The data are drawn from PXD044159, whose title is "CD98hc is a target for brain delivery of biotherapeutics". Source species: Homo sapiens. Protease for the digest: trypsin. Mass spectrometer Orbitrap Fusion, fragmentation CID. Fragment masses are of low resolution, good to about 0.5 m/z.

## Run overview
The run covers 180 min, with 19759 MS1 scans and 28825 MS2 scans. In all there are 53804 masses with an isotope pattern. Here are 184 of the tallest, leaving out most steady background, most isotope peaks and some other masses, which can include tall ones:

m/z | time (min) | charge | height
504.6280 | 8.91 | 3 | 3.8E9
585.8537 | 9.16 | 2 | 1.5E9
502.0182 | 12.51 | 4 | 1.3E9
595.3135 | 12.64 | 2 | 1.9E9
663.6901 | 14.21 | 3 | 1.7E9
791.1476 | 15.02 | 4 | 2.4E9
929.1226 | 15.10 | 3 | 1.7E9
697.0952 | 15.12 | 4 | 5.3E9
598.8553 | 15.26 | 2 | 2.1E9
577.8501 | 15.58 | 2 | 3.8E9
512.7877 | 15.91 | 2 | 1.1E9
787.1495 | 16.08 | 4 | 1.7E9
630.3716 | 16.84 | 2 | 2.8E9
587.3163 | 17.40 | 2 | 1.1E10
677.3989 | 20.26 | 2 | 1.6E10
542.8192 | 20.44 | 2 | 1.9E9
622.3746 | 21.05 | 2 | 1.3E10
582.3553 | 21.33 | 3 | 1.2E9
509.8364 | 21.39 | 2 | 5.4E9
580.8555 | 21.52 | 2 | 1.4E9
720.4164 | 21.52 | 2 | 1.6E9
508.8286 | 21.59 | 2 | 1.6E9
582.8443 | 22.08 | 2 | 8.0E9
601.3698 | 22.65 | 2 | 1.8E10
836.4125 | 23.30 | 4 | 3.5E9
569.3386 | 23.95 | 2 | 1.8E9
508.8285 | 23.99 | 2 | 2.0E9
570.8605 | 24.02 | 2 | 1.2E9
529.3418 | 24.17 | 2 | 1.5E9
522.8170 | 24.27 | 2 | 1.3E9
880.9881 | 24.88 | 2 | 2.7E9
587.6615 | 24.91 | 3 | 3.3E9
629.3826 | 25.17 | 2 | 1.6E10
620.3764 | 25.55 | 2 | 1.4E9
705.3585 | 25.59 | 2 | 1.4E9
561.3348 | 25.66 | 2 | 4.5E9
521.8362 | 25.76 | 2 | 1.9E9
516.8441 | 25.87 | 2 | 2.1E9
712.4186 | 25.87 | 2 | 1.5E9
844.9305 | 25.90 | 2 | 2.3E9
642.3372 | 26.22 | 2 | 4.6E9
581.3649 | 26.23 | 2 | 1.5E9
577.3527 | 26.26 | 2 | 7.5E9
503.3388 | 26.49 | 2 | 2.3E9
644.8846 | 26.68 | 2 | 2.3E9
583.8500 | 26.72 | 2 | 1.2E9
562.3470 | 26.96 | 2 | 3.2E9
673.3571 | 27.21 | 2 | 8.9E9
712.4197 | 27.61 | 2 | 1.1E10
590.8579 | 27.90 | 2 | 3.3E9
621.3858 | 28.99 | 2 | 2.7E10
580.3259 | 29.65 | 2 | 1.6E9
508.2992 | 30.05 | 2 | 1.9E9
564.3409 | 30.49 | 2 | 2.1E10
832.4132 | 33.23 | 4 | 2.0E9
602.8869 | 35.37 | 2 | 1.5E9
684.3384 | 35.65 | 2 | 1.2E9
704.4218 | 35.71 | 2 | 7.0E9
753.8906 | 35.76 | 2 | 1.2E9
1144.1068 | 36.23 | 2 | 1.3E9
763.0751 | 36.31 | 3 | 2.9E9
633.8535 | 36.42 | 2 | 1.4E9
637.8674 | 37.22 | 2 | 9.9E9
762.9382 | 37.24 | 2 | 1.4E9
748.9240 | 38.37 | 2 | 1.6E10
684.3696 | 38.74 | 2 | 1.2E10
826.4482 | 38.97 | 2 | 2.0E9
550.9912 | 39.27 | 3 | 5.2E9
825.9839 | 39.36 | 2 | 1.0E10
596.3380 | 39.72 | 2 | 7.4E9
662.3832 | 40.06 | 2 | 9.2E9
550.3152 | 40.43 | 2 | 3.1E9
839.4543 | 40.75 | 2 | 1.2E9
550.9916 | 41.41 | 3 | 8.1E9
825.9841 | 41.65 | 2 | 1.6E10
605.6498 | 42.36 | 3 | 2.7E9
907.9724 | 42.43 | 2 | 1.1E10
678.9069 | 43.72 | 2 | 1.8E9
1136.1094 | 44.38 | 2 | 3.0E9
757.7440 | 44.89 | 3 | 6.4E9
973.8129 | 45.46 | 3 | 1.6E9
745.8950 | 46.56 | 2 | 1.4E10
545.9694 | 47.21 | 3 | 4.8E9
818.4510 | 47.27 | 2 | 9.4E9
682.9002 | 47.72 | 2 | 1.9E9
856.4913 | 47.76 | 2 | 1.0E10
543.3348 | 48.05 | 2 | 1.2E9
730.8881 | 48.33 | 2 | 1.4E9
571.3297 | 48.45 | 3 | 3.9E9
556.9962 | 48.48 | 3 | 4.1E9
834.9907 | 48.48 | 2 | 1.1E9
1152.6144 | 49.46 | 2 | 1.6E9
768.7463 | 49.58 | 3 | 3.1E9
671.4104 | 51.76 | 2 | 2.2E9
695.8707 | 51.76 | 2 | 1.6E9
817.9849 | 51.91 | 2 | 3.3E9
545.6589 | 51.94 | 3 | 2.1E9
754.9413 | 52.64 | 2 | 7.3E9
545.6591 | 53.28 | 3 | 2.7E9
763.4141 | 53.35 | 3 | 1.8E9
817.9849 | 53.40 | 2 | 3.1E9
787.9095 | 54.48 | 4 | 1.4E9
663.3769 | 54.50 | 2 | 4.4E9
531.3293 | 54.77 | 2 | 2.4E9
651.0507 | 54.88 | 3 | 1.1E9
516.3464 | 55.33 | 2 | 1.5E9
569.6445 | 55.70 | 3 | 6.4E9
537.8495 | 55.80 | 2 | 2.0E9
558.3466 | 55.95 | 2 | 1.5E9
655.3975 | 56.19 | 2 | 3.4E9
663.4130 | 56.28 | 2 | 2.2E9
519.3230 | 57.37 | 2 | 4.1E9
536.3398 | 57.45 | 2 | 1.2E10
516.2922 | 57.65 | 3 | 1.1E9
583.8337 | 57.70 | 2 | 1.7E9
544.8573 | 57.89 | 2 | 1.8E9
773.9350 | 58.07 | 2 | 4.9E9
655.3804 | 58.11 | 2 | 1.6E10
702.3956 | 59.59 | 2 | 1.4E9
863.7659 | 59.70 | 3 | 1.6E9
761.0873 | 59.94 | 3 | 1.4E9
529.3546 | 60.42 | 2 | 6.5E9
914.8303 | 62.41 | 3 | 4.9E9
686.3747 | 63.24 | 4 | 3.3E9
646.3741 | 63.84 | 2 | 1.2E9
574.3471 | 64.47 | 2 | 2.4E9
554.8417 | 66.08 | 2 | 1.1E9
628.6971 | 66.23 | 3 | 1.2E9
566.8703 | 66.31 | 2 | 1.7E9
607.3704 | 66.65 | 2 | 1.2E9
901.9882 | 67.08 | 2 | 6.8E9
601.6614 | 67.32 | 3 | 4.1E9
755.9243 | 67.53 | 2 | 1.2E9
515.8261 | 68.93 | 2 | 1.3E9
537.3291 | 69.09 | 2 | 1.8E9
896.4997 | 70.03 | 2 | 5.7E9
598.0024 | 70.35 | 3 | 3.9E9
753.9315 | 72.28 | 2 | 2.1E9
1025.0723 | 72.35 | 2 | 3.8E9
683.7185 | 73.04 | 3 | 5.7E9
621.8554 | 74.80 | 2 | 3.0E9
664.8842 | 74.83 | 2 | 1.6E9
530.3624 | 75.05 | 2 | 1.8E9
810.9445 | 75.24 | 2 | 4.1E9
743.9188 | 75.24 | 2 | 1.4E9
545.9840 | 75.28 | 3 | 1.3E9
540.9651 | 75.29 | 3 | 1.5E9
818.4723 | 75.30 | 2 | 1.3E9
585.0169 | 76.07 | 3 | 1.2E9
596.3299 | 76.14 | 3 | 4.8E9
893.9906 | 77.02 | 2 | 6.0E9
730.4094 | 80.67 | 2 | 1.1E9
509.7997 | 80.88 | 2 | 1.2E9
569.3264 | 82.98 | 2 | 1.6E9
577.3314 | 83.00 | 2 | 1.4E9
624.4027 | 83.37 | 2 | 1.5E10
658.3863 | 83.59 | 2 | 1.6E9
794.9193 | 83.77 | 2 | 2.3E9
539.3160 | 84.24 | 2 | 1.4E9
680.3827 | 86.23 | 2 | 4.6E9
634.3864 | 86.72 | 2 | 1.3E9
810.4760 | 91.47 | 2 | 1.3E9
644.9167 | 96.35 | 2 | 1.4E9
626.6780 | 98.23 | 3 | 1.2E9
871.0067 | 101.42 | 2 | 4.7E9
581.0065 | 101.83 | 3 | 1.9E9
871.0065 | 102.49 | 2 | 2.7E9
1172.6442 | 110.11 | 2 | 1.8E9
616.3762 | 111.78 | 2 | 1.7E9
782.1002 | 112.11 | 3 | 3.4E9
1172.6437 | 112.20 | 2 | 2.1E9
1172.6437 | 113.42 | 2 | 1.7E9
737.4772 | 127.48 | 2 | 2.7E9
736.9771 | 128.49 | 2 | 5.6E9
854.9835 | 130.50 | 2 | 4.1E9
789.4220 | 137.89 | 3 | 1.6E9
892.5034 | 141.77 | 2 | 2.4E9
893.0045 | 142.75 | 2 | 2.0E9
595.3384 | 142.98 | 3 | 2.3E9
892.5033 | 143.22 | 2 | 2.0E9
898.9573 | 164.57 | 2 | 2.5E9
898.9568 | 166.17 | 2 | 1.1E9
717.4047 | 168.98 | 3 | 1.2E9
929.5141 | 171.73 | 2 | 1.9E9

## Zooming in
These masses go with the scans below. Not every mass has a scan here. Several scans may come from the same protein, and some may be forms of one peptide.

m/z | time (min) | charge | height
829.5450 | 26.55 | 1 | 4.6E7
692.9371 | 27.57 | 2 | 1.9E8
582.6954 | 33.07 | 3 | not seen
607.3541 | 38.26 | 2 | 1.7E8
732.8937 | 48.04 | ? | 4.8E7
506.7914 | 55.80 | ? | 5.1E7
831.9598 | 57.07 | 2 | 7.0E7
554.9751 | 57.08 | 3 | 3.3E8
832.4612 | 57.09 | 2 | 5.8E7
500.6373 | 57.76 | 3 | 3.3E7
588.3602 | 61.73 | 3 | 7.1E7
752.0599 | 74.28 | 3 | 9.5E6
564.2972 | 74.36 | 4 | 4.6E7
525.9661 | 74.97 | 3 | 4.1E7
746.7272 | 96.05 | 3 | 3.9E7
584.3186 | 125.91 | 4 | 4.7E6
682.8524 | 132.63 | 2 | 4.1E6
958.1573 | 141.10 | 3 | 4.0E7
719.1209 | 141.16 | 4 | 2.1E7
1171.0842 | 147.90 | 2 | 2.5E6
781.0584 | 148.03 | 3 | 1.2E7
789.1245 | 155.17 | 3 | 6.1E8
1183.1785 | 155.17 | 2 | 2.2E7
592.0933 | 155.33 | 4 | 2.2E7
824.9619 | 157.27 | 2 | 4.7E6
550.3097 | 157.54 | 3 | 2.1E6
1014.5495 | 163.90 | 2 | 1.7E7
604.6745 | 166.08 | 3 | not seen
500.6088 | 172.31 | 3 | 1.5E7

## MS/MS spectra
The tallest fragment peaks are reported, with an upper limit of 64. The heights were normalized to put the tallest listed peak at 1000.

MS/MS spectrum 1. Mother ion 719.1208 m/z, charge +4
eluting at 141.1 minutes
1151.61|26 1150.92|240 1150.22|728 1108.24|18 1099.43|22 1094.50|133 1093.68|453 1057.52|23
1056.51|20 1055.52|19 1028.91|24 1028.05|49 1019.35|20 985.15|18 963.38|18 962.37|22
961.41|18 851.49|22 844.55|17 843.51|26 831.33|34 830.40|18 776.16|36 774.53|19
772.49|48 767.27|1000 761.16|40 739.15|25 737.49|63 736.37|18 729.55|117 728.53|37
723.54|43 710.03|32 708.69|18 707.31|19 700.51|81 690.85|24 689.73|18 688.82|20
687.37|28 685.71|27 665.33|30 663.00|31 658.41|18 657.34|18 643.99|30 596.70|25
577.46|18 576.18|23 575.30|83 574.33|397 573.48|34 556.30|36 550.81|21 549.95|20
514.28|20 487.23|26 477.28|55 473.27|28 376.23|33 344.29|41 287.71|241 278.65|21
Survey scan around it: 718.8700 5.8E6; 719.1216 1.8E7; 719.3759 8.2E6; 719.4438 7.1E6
Peptide candidates:
#1 (tmt)-NGLPYFSYDLGSGDTHTMIPTK(tmt) picked at isotope +1 | 0.99
From: Laminin subunit alpha-2 (LAMA2, P24043)
Assigned peaks:
287.71 → y3++
376.23 → y1+
477.28 → y2+
556.30 → y3-H2O+
574.33 → y3+
575.30 → y3+ M+1
665.33 → y10++
687.37 → y4+
737.49 → y12++
772.49 → b12++
851.49 → y14++
1028.05 → b17++
1056.51 → y7+
1093.68 → b18++
1150.22 → b19++

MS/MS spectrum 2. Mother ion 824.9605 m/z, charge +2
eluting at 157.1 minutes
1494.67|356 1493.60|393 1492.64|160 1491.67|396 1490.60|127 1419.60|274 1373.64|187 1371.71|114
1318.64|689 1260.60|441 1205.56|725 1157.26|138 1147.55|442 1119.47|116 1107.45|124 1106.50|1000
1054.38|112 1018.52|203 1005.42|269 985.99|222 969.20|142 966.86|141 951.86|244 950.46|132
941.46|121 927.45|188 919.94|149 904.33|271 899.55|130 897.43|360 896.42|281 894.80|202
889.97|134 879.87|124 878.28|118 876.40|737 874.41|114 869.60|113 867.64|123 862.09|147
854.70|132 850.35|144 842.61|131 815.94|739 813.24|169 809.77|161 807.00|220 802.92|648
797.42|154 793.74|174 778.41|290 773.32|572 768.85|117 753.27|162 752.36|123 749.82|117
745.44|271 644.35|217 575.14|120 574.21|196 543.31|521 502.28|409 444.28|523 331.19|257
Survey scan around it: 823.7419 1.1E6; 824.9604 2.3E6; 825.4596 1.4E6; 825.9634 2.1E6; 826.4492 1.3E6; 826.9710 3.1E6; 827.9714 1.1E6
Peptide candidates:
#1 (tmt)-TLVTEMNELLTR | 0.99
From: Laminin subunit alpha-2 (LAMA2, P24043)
Assigned peaks:
331.19 → b1+
444.28 → b2+
502.28 → y4+
543.31 → b3+
644.35 → b4+
745.44 → y6+ or a5+
773.32 → b5+
815.94 → precursor-H2O++
876.40 → y7+
904.33 → b6+
1005.42 → y8+
1018.52 → b7+
1106.50 → y9+
1107.45 → y9+ M+1
1147.55 → b8+
1205.56 → y10+
1260.60 → b9+
1318.64 → y11+
1373.64 → b10+

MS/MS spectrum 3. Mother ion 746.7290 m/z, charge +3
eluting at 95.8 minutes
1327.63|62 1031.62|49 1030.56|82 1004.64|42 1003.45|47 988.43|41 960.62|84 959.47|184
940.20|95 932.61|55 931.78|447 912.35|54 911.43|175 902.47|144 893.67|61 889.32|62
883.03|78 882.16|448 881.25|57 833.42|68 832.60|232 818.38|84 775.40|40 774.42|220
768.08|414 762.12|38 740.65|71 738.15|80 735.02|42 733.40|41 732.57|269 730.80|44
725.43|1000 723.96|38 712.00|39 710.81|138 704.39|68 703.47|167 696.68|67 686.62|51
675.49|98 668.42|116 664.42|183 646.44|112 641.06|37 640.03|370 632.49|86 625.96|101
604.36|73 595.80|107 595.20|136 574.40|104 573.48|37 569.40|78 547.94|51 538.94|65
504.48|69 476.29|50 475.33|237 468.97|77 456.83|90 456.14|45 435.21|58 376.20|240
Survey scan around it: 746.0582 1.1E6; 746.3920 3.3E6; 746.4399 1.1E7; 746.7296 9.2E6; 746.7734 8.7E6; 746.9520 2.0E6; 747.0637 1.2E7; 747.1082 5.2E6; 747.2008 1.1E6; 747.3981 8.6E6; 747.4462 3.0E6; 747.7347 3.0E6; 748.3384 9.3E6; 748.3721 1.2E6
Peptide candidates:
#1 (tmt)-GIVFQHPEIVAHMDLM(ox)R | 0.98
From: Laminin subunit alpha-2 (LAMA2, P24043)
Assigned peaks:
435.21 → y3+
569.40 → b8++
625.96 → b9++
640.03 → b15+++
646.44 → b4+
664.42 → y11++
675.49 → b10++
710.81 → b11++
774.42 → b5+
775.40 → b5+ M+1
818.38 → y6+
889.32 → y7+
902.47 → b14++
911.43 → b6+
912.35 → b6+ M+1
959.47 → b15++
988.43 → y8+
1327.63 → y11+

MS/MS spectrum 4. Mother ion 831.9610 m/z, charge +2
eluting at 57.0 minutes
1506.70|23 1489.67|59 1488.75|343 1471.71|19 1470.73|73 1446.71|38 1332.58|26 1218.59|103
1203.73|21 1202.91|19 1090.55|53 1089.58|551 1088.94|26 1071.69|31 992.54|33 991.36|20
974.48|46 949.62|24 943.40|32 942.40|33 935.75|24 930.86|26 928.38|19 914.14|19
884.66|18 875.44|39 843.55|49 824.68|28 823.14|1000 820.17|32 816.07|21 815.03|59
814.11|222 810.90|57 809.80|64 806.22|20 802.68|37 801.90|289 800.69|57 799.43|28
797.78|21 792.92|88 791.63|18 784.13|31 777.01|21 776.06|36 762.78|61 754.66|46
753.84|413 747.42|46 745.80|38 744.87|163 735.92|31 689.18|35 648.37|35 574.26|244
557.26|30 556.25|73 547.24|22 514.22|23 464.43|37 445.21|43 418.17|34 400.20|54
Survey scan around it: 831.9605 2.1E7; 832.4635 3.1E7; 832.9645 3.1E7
Peptide candidates:
#1 (tmt)-GIFTVQVDENRR | 0.99
From: Laminin subunit alpha-2 (LAMA2, P24043)
Assigned peaks:
400.20 → b2+
445.21 → y3+
547.24 → b3+
556.25 → y4-H2O+
574.26 → y4+
648.37 → b4+
744.87 → b11++
747.42 → b5+
823.14 → precursor-H2O++
875.44 → b6+
974.48 → b7+
1071.69 → b8-H2O+
1089.58 → b8+
1090.55 → b8+ M+1
1218.59 → b9+
1332.58 → b10+
1470.73 → b11-H2O+
1488.75 → b11+
1489.67 → b11+ M+1

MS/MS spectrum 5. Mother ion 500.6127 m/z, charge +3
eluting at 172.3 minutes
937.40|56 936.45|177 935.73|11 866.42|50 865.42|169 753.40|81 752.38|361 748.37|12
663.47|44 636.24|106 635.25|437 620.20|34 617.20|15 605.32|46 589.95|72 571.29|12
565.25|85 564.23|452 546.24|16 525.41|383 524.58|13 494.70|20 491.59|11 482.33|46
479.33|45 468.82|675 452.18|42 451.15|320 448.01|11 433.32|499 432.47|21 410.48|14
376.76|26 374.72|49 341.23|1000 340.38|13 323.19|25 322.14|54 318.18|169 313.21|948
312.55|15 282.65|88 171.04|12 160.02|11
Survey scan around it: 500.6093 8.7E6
Peptide candidates:
#1 (tmt)-FIDFLAIEM(ox)R | 0.90
From: Laminin subunit alpha-2 (LAMA2, P24043)
Assigned peaks:
282.65 → y4++
318.18 → y5++
322.14 → y2+
374.72 → y6++
376.76 → b4++
433.32 → b5++
451.15 → y3+
452.18 → y3+ M+1
468.82 → b6++
494.70 → precursor-H2O+++
525.41 → b7++
564.23 → y4+
565.25 → y4+ M+1
589.95 → b8++
605.32 → b3+
635.25 → y5+
636.24 → y5+ M+1
663.47 → b9++
748.37 → y6+
752.38 → b4+
753.40 → b4+ M+1
865.42 → b5+
866.42 → b5+ M+1
936.45 → b6+
937.40 → b6+ M+1

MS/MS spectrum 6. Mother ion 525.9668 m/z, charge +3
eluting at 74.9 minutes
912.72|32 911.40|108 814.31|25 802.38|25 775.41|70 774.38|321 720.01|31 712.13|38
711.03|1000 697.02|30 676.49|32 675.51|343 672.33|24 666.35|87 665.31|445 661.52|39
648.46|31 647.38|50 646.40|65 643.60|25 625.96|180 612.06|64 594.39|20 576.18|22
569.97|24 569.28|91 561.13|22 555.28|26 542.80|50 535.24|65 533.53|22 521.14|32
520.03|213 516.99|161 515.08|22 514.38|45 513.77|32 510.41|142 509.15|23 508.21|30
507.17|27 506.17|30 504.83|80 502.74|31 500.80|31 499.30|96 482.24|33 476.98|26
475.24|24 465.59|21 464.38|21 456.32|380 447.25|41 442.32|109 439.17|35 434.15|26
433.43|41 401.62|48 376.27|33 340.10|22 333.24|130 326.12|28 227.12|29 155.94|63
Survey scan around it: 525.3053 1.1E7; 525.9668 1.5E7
Against scan 3, the neutral mass is about 662.29 Da lighter. Recurring here: scan 3's b4+, b5+, b6+, b8++, b9++, b10++ and b11++. Shifted by that mass, divided by the ion's charge: that scan's y6+ to 155.94 (y1+ here), y7+ to 227.12 (y2+ here), y8+ to 326.12 (y3+ here), y11+ to 665.31 (y6+ here), y11++ to 333.24 (y6++ here).
Peptide candidates:
#1 (tmt)-GIVFQHPEIVAH | 0.99
From: Laminin subunit alpha-2 (LAMA2, P24043)
Assigned peaks:
155.94 → y1+
227.12 → y2+
326.12 → y3+
333.24 → y6++
401.62 → y7++
439.17 → y4+
456.32 → b6++
499.30 → b3+
504.83 → b7++
520.03 → precursor-H2O+++
569.28 → b8++
625.96 → b9++
646.40 → b4+
665.31 → y6+
666.35 → y6+ M+1
675.51 → b10++
711.03 → b11++
774.38 → b5+
775.41 → b5+ M+1
802.38 → y7+
911.40 → b6+

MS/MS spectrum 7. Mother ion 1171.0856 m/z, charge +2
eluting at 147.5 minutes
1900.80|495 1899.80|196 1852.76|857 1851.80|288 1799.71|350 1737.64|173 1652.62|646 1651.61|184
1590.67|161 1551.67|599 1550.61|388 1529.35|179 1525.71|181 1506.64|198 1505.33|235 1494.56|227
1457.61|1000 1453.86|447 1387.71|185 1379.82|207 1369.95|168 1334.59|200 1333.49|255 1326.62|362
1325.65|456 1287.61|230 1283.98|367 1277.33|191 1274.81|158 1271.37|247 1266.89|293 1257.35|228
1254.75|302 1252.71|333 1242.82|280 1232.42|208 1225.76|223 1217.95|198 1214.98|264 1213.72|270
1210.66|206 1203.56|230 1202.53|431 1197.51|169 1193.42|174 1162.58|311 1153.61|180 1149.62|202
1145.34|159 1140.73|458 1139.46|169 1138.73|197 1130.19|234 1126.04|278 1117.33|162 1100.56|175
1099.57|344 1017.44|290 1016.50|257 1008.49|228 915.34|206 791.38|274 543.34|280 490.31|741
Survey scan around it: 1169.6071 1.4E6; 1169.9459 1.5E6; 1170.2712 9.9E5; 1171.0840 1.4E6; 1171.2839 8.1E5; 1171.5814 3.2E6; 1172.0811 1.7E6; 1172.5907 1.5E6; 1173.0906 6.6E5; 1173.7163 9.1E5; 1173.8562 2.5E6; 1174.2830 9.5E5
Peptide candidates:
#1 (tmt)-VITFTGC(cam)MGETYFDNK(tmt) | 0.99
From: Laminin subunit alpha-2 (LAMA2, P24043)
Assigned peaks:
490.31 → y2+
543.34 → b3+
791.38 → b5+
915.34 → y5+
1008.49 → b7+
1016.50 → y6+
1139.46 → b8+
1202.53 → y8+
1203.56 → y8+ M+1
1325.65 → b10+
1326.62 → b10+ M+1
1333.49 → y9+
1334.59 → y9+ M+1
1550.61 → y11+
1651.61 → y12+
1851.80 → b14+
1899.80 → y14+

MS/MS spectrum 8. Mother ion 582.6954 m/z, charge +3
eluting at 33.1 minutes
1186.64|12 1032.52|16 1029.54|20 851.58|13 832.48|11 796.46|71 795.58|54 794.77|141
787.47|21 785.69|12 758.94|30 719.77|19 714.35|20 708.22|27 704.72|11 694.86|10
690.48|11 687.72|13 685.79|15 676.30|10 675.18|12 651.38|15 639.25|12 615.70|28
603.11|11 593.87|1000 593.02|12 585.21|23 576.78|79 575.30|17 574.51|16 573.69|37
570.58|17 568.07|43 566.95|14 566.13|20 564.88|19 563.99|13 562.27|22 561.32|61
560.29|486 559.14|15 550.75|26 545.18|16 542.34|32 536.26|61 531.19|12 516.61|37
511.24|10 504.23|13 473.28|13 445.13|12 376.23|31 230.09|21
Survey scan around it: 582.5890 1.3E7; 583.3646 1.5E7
Peptide candidates:
#1 (tmt)-TNAVVK(tmt)DPSK(tmt) | 0.99
From: Laminin subunit alpha-2 (LAMA2, P24043)
Assigned peaks:
376.23 → y1+
536.26 → b6++
542.34 → y3-H2O+
560.29 → y3+
561.32 → y3+ M+1
576.78 → precursor-H2O+++
593.87 → b7++
714.35 → b5+

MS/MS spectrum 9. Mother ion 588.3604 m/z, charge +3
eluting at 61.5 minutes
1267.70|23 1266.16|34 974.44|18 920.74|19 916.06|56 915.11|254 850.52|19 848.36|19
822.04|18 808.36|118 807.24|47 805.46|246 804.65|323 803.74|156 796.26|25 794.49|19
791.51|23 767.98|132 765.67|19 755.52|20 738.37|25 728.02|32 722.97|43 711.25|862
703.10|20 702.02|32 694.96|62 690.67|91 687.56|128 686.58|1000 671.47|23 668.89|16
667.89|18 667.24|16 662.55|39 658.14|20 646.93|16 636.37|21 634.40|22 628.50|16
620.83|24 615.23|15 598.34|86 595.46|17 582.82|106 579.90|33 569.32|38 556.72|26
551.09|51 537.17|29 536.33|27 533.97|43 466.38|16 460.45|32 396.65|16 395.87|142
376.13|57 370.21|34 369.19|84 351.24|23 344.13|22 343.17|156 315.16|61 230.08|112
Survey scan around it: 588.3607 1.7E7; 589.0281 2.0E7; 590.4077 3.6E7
Peptide candidates:
#1 (tmt)-LPEQFEGK(tmt)K(tmt) | 0.99
From: Laminin subunit alpha-2 (LAMA2, P24043)
Assigned peaks:
315.16 → a1+
343.17 → b1+
376.13 → y1+
395.87 → y3++
460.45 → y4++
533.97 → y5++
569.32 → b3+
598.34 → y6++
662.55 → y7++
702.02 → y8-H2O++
711.25 → y8++

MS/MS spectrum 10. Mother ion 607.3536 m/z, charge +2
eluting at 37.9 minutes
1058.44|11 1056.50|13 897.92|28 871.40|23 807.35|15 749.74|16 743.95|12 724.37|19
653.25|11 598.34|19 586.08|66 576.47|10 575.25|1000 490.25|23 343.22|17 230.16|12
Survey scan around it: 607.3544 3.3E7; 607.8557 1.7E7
Peptide candidates:
#1 (tmt)-LM(ox)AYGGK(tmt) | 0.90
From: Laminin subunit alpha-2 (LAMA2, P24043) (or a close relative)
Assigned peaks:
343.22 → b1+
871.40 → y6+

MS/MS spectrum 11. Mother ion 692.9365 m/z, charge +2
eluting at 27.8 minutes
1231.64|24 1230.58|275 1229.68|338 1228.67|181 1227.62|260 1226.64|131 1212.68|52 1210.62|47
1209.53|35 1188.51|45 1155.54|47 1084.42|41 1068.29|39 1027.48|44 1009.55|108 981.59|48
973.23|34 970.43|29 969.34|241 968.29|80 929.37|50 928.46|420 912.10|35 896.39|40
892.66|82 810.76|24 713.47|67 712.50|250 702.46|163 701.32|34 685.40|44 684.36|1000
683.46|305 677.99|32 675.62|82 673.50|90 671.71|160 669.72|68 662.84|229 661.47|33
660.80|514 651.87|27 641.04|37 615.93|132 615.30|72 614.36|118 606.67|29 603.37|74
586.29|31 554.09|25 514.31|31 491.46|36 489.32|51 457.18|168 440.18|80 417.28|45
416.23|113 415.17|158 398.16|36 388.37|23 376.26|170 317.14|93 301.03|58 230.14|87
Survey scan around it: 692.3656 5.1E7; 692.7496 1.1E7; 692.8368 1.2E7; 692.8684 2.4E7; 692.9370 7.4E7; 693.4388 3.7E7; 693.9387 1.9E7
Peptide candidates:
#1 (tmt)-ARPEVNLK(tmt) | 0.99
From: Laminin subunit alpha-2 (LAMA2, P24043)
Assigned peaks:
301.03 → b1+
376.26 → y1+
440.18 → b2-NH3+
457.18 → b2+
489.32 → y2+
586.29 → y3-NH3+
603.37 → y3+
683.46 → b4+
684.36 → precursor-H2O++
702.46 → y4+
896.39 → b6+
928.46 → y6+
929.37 → y6+ M+1
981.59 → a7+
1009.55 → b7+

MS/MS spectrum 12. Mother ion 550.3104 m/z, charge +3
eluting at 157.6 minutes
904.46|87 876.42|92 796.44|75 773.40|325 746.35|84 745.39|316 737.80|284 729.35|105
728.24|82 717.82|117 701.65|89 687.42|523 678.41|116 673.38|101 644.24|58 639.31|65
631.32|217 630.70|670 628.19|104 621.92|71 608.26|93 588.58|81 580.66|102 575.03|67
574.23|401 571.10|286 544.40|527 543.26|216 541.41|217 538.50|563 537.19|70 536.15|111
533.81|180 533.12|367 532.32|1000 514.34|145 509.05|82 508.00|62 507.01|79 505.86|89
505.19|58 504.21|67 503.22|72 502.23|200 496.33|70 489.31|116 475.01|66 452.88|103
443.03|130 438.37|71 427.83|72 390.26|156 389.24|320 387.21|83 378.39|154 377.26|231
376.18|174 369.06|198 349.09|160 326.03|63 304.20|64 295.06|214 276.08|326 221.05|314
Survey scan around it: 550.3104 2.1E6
The same neutral mass as scan 2, in a different charge state and at about the same time. Shared peaks include scan 2's b3+, b4+, b5+, b6+, y4+ and y7+.
Peptide candidates:
#1 (tmt)-TLVTEMNELLTR | 0.99
From: Laminin subunit alpha-2 (LAMA2, P24043)
Assigned peaks:
276.08 → y2+
389.24 → y3+
452.88 → b6++
502.23 → y4+
543.26 → b3+
544.40 → precursor-H2O+++
574.23 → b8++
621.92 → b9-H2O++
630.70 → b9++
631.32 → y5+
644.24 → b4+
678.41 → b10-H2O++
687.42 → b10++
737.80 → b11++
745.39 → y6+
746.35 → y6+ M+1
773.40 → b5+
876.42 → y7+
904.46 → b6+

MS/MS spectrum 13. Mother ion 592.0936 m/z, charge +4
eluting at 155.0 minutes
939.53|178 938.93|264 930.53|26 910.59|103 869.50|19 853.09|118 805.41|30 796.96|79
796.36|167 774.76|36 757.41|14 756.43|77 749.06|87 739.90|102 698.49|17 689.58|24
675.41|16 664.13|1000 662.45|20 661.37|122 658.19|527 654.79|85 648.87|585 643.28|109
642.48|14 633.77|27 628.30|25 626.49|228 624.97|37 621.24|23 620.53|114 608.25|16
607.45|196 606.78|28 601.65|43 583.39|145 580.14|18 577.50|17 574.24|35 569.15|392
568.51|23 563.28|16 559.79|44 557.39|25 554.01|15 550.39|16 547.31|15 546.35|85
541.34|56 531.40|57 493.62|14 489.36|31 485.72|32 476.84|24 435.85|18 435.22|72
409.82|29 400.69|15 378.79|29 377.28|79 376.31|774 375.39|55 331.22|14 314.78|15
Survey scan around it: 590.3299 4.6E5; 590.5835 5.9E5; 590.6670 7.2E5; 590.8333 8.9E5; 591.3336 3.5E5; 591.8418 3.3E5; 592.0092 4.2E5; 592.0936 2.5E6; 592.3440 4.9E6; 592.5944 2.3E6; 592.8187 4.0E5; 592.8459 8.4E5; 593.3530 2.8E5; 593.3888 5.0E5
Peptide candidates:
#1 (tmt)-DVLAQITELHQNLDGLK(tmt) | 0.99
From: Laminin subunit alpha-2 (LAMA2, P24043)
Assigned peaks:
376.31 → y1+
377.28 → y1+ M+1
489.36 → y2+
546.35 → y3+
547.31 → y3+ M+1
557.39 → b3+
628.30 → b4+
633.77 → y9++
643.28 → y4-H2O+
661.37 → y4+
662.45 → y4+ M+1
739.90 → b11++ or y11-H2O++
749.06 → y11++
796.36 → b12++ or y12-H2O++
805.41 → y12++
853.09 → b13++
910.59 → b14++
938.93 → b15++

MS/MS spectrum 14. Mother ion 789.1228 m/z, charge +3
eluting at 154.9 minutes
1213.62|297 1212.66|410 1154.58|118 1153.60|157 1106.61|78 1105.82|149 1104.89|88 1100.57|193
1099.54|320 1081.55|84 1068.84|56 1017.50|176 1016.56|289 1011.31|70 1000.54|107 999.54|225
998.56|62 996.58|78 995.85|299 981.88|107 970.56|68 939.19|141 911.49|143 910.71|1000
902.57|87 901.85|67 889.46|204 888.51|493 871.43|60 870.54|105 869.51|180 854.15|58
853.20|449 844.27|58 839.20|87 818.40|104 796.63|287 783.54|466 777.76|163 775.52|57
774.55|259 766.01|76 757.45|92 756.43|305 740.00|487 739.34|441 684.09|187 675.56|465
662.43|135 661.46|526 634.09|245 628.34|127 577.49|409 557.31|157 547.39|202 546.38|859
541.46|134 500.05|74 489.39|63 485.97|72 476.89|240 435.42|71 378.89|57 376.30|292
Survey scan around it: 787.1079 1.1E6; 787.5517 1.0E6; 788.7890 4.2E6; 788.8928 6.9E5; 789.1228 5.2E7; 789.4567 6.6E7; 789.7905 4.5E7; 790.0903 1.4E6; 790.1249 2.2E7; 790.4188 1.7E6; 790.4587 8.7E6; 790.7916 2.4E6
The same neutral mass as scan 13, in a different charge state and at about the same time. The peaks in common include that scan's b13++, b14++, b15++, y1+, y2+, y3+, y4+ and y9++.
Peptide candidates:
#1 (tmt)-DVLAQITELHQNLDGLK(tmt) | 0.99
From: Laminin subunit alpha-2 (LAMA2, P24043)
Assigned peaks:
376.30 → y1+
489.39 → y2+
541.46 → b8-H2O++
546.38 → y3+
547.39 → y3+ M+1
557.31 → b3+
577.49 → y8++
628.34 → b4+
634.09 → y9++
661.46 → y4+
662.43 → y4+ M+1
675.56 → b10++
739.34 → b11++
756.43 → b5+
774.55 → y5+
775.52 → y5+ M+1
796.63 → b12++ or y12-H2O++
853.20 → b13++
869.51 → b6+ or y13++
888.51 → y6+
889.46 → y6+ M+1
910.71 → b14++
939.19 → b15++
970.56 → b7+
995.85 → b16++
998.56 → y7-H2O+
999.54 → y7-NH3+
1000.54 → y7-NH3+ M+1
1011.31 → y16++
1016.56 → y7+
1017.50 → y7+ M+1
1081.55 → b8-H2O+
1099.54 → b8+
1100.57 → b8+ M+1
1153.60 → y8+
1154.58 → y8+ M+1
1212.66 → b9+
1213.62 → b9+ M+1

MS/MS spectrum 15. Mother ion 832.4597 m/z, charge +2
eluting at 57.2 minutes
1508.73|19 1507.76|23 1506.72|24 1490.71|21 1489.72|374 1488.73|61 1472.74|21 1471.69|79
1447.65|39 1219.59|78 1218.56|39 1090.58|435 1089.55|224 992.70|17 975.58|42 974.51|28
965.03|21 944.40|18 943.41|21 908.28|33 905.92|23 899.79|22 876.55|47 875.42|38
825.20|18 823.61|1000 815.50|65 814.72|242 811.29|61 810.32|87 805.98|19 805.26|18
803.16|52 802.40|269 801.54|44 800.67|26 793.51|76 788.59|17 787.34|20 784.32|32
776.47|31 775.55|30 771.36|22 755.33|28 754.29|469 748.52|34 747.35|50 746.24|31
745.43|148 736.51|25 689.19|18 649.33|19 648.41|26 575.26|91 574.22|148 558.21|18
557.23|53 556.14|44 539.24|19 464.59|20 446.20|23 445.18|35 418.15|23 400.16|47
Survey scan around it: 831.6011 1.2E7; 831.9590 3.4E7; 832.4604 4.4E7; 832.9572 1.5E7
Peptide candidates:
#1 (tmt)-GIFTVQVDENRR picked at isotope +1 | 0.95
From: Laminin subunit alpha-2 (LAMA2, P24043)
Assigned peaks:
400.16 → b2+
445.18 → y3+
556.14 → y4-H2O+
557.23 → y4-NH3+
558.21 → y4-NH3+ M+1
574.22 → y4+
648.41 → b4+
689.19 → y5+
747.35 → b5+
771.36 → y6-NH3+
875.42 → b6+
974.51 → b7+
1089.55 → b8+
1218.56 → b9+
1471.69 → b11-NH3+
1472.74 → b11-NH3+ M+1
1488.73 → b11+

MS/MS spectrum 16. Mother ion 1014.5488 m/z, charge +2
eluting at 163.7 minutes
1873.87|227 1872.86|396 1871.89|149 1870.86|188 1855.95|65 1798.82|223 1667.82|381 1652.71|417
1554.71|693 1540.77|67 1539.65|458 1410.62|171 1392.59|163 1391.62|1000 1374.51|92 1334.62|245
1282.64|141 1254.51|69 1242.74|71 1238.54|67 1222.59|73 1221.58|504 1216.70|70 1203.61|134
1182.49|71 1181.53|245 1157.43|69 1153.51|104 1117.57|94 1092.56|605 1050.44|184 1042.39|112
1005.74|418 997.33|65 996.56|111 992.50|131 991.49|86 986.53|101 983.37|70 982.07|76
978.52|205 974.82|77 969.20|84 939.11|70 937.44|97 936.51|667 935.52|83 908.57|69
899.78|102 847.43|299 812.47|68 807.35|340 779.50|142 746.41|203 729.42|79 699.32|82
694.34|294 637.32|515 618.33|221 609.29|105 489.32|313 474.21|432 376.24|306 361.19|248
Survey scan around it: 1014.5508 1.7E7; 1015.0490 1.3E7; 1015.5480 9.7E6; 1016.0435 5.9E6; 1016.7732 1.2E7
Peptide candidates:
#1 (tmt)-MLYGLENMTQELK(tmt) | 0.99
From: Laminin subunit alpha-2 (LAMA2, P24043)
Assigned peaks:
361.19 → b1+
376.24 → y1+
474.21 → b2+
489.32 → y2+
609.29 → a3+
618.33 → y3+
637.32 → b3+
694.34 → b4+
729.42 → y4-NH3+
746.41 → y4+
779.50 → a5+
807.35 → b5+
847.43 → y5+
908.57 → a6+
936.51 → b6+
937.44 → b6+ M+1
978.52 → y6+
1005.74 → precursor-H2O++
1050.44 → b7+
1092.56 → y7+
1153.51 → a8+
1181.53 → b8+
1182.49 → b8+ M+1
1203.61 → y8-H2O+
1221.58 → y8+
1222.59 → y8+ M+1
1254.51 → a9+
1282.64 → b9+
1334.62 → y9+
1391.62 → y10+
1410.62 → b10+
1539.65 → b11+
1540.77 → b11+ M+1
1554.71 → y11+
1652.71 → b12+
1667.82 → y12+

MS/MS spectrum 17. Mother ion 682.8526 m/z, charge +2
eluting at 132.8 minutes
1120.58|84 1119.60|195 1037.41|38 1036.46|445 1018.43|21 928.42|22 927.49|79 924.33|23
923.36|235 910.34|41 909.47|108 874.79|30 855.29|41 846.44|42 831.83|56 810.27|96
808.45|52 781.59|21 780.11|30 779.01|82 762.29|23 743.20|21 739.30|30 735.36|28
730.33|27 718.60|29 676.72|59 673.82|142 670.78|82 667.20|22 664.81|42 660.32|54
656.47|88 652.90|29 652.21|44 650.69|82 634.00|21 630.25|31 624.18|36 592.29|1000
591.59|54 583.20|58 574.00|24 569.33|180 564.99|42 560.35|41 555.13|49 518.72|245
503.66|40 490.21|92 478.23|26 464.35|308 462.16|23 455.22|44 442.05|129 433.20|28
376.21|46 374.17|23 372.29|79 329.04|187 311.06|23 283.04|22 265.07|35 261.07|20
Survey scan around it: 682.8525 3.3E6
Peptide candidates:
#1 (tmt)-TFSSSALLM(ox)Y | 0.99
From: Laminin subunit alpha-2 (LAMA2, P24043)
Assigned peaks:
311.06 → y2-H2O+
329.04 → y2+
442.05 → y3+
478.23 → b2+
555.13 → y4+
624.18 → a4+
652.21 → b4+
673.82 → precursor-H2O++
739.30 → b5+
810.27 → b6+
923.36 → b7+
924.33 → b7+ M+1
1018.43 → b8-H2O+
1036.46 → b8+
1037.41 → b8+ M+1

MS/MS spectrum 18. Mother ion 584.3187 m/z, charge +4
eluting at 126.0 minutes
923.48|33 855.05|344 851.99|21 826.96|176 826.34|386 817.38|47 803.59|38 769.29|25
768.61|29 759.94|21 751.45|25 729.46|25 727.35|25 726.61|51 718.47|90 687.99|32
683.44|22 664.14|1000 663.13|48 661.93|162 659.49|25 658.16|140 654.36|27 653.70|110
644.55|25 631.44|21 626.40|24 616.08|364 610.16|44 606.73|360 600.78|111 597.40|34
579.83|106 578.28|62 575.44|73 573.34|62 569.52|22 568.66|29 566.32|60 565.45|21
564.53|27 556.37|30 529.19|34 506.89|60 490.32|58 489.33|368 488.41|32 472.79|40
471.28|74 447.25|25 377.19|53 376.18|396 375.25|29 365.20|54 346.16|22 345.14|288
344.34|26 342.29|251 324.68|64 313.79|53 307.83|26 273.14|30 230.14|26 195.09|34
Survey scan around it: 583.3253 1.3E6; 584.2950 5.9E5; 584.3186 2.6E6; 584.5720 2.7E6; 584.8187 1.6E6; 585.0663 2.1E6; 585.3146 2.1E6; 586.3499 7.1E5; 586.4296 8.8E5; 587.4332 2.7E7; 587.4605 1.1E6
Peptide candidates:
#1 (tmt)-DLRDFMSVELTDGHIK(tmt) | 0.99
From: Laminin subunit alpha-2 (LAMA2, P24043)
Assigned peaks:
342.29 → y4++
345.14 → b1+
376.18 → y1+
377.19 → y1+ M+1
489.33 → y2+
490.32 → y2+ M+1
579.83 → precursor-H2O++++
616.08 → b14+++
626.40 → y3+
653.70 → b15+++ or b9-NH3++
658.16 → y15-H2O+++
661.93 → b9++
664.14 → y15+++ or y10++
683.44 → y4+
718.47 → b10++
729.46 → b4+
826.34 → b12++
855.05 → b13++

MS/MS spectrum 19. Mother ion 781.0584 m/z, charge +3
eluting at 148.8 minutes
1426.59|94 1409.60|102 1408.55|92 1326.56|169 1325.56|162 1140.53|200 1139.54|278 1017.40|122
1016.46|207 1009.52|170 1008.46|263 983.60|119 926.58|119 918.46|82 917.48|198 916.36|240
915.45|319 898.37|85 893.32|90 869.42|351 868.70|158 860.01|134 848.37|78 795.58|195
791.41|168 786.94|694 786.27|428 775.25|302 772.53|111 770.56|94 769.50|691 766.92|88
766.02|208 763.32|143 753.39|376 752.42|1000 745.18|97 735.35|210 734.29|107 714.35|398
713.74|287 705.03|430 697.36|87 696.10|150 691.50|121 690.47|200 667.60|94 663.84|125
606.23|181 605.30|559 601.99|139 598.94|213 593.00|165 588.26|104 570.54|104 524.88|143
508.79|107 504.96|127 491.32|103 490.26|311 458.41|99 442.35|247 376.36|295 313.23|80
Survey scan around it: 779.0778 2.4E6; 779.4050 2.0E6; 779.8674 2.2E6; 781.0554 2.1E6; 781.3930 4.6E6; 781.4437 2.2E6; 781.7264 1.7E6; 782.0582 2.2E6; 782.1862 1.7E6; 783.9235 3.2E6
The same neutral mass as scan 7, at another charge. The peaks in common include that scan's b5+, b7+, b8+, b10+, y2+, y5+ and y6+.
Peptide candidates:
#1 (tmt)-VITFTGC(cam)MGETYFDNK(tmt) | 0.99
From: Laminin subunit alpha-2 (LAMA2, P24043)
Assigned peaks:
376.36 → y1+
442.35 → b2+
458.41 → y5++
490.26 → y2+
491.32 → y2+ M+1
508.79 → y6++
570.54 → b8++
588.26 → y3-NH3+
598.94 → b9++
601.99 → y8++
605.30 → y3+
606.23 → y3+ M+1
667.60 → y9++
690.47 → b4+
705.03 → b11-H2O++
713.74 → b11++
735.35 → y4-NH3+
752.42 → y4+
753.39 → y4+ M+1
775.25 → precursor-H2O+++
786.27 → b12-H2O++
791.41 → b5+
795.58 → b12++
848.37 → b6+
860.01 → b13-H2O++
915.45 → y5+
916.36 → y5+ M+1
926.58 → b14++
983.60 → b15++
1008.46 → b7+
1009.52 → b7+ M+1
1016.46 → y6+
1017.40 → y6+ M+1
1139.54 → b8+
1140.53 → b8+ M+1
1325.56 → b10+
1326.56 → b10+ M+1
1426.59 → b11+

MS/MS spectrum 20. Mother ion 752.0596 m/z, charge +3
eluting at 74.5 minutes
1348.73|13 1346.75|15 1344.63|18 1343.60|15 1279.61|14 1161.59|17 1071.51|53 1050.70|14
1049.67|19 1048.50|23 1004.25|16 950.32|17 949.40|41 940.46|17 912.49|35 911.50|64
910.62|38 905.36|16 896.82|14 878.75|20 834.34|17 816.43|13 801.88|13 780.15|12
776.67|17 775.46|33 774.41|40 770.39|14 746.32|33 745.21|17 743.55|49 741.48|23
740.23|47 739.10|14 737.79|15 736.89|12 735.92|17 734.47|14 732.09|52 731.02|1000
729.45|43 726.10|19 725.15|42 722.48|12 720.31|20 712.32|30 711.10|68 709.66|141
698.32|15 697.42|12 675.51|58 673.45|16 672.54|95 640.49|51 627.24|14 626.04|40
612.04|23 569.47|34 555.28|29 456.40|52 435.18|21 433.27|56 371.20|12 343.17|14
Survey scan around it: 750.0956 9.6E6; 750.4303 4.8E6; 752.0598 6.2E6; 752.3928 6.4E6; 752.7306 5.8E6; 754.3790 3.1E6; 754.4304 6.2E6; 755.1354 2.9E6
Relative to scan 3, this peptide measures about 15.99 Da heavier. Recurring here: that scan's b5+, b6+, b8++, b9++, b10++, b11++ and y3+. Shifted by that mass, divided by the ion's charge: scan 3's b14++ to 910.62, y11++ to 672.54.
Peptide candidates:
#1 (tmt)-GIVFQHPEIVAHM(ox)DLM(ox)R | 0.99
From: Laminin subunit alpha-2 (LAMA2, P24043)
Assigned peaks:
435.18 → y3+
456.40 → b6++
569.47 → b8++
626.04 → b9++
672.54 → y11++
675.51 → b10++
711.10 → b11++
774.41 → b5+
910.62 → b14++
911.50 → b6+
912.49 → b6+ M+1

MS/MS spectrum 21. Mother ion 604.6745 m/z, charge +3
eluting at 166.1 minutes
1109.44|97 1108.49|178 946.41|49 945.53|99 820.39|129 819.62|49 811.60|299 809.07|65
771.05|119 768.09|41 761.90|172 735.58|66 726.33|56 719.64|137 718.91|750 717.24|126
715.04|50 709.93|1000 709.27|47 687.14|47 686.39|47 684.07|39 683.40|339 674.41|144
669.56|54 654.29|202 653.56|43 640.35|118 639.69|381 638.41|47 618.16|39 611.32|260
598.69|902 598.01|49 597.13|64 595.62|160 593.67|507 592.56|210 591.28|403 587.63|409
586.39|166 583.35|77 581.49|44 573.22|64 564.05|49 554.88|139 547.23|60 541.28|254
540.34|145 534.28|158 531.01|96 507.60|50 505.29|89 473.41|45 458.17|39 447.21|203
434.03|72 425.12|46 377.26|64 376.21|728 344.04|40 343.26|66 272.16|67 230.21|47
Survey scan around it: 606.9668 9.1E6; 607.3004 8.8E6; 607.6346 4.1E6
Peptide candidates:
#1 TAVADNLLFYLGSAK(tmt) | 0.99
From: Laminin subunit alpha-2 (LAMA2, P24043)
Assigned peaks:
272.16 → b3+
376.21 → y1+
377.26 → y1+ M+1
447.21 → y2+
458.17 → b5+
473.41 → b9++
534.28 → y3+
554.88 → b10++
573.22 → y4-H2O+
591.28 → y4+
598.69 → precursor-H2O+++
611.32 → b11++
639.69 → b12++
674.41 → b13-H2O++
683.40 → b13++
686.39 → y5-H2O+
709.93 → b14-H2O++
718.91 → b14++
726.33 → y11-H2O++
735.58 → y11++
761.90 → y12-H2O++
771.05 → y12++
811.60 → y13-H2O++
820.39 → y13++
945.53 → b9+
946.41 → b9+ M+1
1108.49 → b10+
1109.44 → b10+ M+1

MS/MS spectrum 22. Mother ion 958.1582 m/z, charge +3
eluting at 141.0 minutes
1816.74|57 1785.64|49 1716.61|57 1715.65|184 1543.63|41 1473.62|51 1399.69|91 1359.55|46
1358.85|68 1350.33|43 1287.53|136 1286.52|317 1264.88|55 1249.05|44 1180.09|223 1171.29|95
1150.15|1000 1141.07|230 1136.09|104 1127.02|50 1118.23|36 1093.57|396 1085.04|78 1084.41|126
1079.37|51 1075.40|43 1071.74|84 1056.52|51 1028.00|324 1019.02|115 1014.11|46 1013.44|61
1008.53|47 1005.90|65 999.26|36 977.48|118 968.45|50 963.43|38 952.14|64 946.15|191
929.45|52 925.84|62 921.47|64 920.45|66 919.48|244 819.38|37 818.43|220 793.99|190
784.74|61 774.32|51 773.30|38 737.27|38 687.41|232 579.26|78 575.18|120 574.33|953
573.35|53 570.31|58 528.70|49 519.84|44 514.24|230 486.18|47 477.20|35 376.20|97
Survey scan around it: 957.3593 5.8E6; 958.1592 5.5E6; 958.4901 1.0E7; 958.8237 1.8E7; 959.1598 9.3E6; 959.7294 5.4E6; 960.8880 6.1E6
Peptide candidates:
#1 (tmt)-NGLPYFSYDLGSGDTHTMIPTK(tmt) | 0.99
From: Laminin subunit alpha-2 (LAMA2, P24043)
Assigned peaks:
376.20 → y1+
477.20 → y2+
514.24 → b3+
528.70 → y7++
574.33 → y3+
575.18 → y3+ M+1
579.26 → y8++
687.41 → y4+
737.27 → y12++
774.32 → b5+
793.99 → y13++
818.43 → y5+
819.38 → y5+ M+1
919.48 → y6+
920.45 → y6+ M+1
921.47 → b6+
952.14 → precursor-H2O+++
977.48 → b16++
1008.53 → b7+
1019.02 → b17-H2O++
1028.00 → b17++
1056.52 → y7+
1084.41 → b18-H2O++
1093.57 → b18++
1141.07 → b19-H2O++
1150.15 → b19++
1180.09 → y19++
1249.05 → b21++
1286.52 → b9+
1287.53 → b9+ M+1
1399.69 → b10+
1473.62 → y12+
1543.63 → b12+
1715.65 → b14+
1716.61 → b14+ M+1
1816.74 → b15+

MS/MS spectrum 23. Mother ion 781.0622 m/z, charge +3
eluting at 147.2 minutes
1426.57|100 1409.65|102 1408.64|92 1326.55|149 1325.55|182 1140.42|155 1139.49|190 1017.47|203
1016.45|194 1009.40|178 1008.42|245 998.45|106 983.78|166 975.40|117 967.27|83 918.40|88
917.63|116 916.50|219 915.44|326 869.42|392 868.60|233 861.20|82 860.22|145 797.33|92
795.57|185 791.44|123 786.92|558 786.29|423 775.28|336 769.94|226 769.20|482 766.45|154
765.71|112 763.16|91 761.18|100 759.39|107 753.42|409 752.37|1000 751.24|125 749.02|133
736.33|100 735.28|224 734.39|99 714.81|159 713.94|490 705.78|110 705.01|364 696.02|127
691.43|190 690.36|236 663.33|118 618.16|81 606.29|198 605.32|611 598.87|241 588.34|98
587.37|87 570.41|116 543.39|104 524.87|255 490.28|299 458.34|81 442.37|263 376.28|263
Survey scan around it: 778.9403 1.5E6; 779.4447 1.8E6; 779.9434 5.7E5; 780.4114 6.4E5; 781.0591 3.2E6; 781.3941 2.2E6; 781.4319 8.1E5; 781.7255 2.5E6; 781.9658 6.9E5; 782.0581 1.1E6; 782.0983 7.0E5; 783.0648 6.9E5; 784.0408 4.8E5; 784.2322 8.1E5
The same neutral mass as scan 7, at another charge and at about the same time. Shared peaks include that scan's b3+, b5+, b7+, b8+, b10+, y2+, y5+ and y6+.
Peptide candidates:
#1 (tmt)-VITFTGC(cam)MGETYFDNK(tmt) | 0.99
From: Laminin subunit alpha-2 (LAMA2, P24043)
Assigned peaks:
376.28 → y1+
442.37 → b2+
458.34 → y5++
490.28 → y2+
543.39 → b3+
570.41 → b8++
598.87 → b9++
605.32 → y3+
606.29 → y3+ M+1
663.33 → b10++
690.36 → b4+
705.01 → b11-H2O++
713.94 → b11++
734.39 → y4-H2O+
752.37 → y4+
753.42 → y4+ M+1
775.28 → precursor-H2O+++
786.29 → b12-H2O++
791.44 → b5+
795.57 → b12++
915.44 → y5+
916.50 → y5+ M+1
1008.42 → b7+
1009.40 → b7+ M+1
1016.45 → y6+
1139.49 → b8+
1140.42 → b8+ M+1
1325.55 → b10+
1326.55 → b10+ M+1
1408.64 → b11-H2O+
1426.57 → b11+

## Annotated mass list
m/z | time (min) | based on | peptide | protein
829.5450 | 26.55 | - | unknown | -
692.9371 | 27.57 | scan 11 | (tmt)-ARPEVNLK(tmt) | LAMA2
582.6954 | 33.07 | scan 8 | (tmt)-TNAVVK(tmt)DPSK(tmt) | LAMA2
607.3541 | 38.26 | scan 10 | (tmt)-LM(ox)AYGGK(tmt) | LAMA2 (or a close relative)
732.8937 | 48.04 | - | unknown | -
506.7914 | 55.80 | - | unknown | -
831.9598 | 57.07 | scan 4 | (tmt)-GIFTVQVDENRR | LAMA2
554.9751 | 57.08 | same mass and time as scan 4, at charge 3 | (tmt)-GIFTVQVDENRR | LAMA2
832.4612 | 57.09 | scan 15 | (tmt)-GIFTVQVDENRR picked at isotope +1 | LAMA2
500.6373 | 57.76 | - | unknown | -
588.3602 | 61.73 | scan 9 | (tmt)-LPEQFEGK(tmt)K(tmt) | LAMA2
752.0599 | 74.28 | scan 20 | (tmt)-GIVFQHPEIVAHM(ox)DLM(ox)R | LAMA2
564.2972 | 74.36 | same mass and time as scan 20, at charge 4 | (tmt)-GIVFQHPEIVAHM(ox)DLM(ox)R | LAMA2
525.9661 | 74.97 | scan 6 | (tmt)-GIVFQHPEIVAH | LAMA2
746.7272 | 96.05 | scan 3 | (tmt)-GIVFQHPEIVAHMDLM(ox)R | LAMA2
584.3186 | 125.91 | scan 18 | (tmt)-DLRDFMSVELTDGHIK(tmt) | LAMA2
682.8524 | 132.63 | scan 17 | (tmt)-TFSSSALLM(ox)Y | LAMA2
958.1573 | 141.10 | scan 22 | (tmt)-NGLPYFSYDLGSGDTHTMIPTK(tmt) | LAMA2
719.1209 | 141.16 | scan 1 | (tmt)-NGLPYFSYDLGSGDTHTMIPTK(tmt) picked at isotope +1 | LAMA2
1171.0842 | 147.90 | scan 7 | (tmt)-VITFTGC(cam)MGETYFDNK(tmt) | LAMA2
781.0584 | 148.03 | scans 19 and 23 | (tmt)-VITFTGC(cam)MGETYFDNK(tmt) | LAMA2
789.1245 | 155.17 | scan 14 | (tmt)-DVLAQITELHQNLDGLK(tmt) | LAMA2
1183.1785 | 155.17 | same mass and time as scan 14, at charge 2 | (tmt)-DVLAQITELHQNLDGLK(tmt) | LAMA2
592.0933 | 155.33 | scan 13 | (tmt)-DVLAQITELHQNLDGLK(tmt) | LAMA2
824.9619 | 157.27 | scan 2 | (tmt)-TLVTEMNELLTR | LAMA2
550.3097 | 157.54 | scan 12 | (tmt)-TLVTEMNELLTR | LAMA2
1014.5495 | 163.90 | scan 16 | (tmt)-MLYGLENMTQELK(tmt) | LAMA2
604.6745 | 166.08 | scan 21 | TAVADNLLFYLGSAK(tmt) | LAMA2
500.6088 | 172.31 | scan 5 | (tmt)-FIDFLAIEM(ox)R | LAMA2

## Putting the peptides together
- Scans 1, 2, 3, 4, 5, 6, 7, 8, 9, 10, 11, 12, 13, 14, 15, 16, 17, 18, 19, 20, 21, 22 and 23: 16 peptides of Laminin subunit alpha-2 (LAMA2, P24043). These scans cover residues 1209-1225, 1237-1252, 1608-1620, 1642-1653, 2050-2066, 2079-2088, 2176-2200, 2296-2311, 2370-2379, 2384-2399, 2483-2490, 2633-2644 and 2820-2841 of its 3122 residues. 1 of the peptides could also come from a close relative.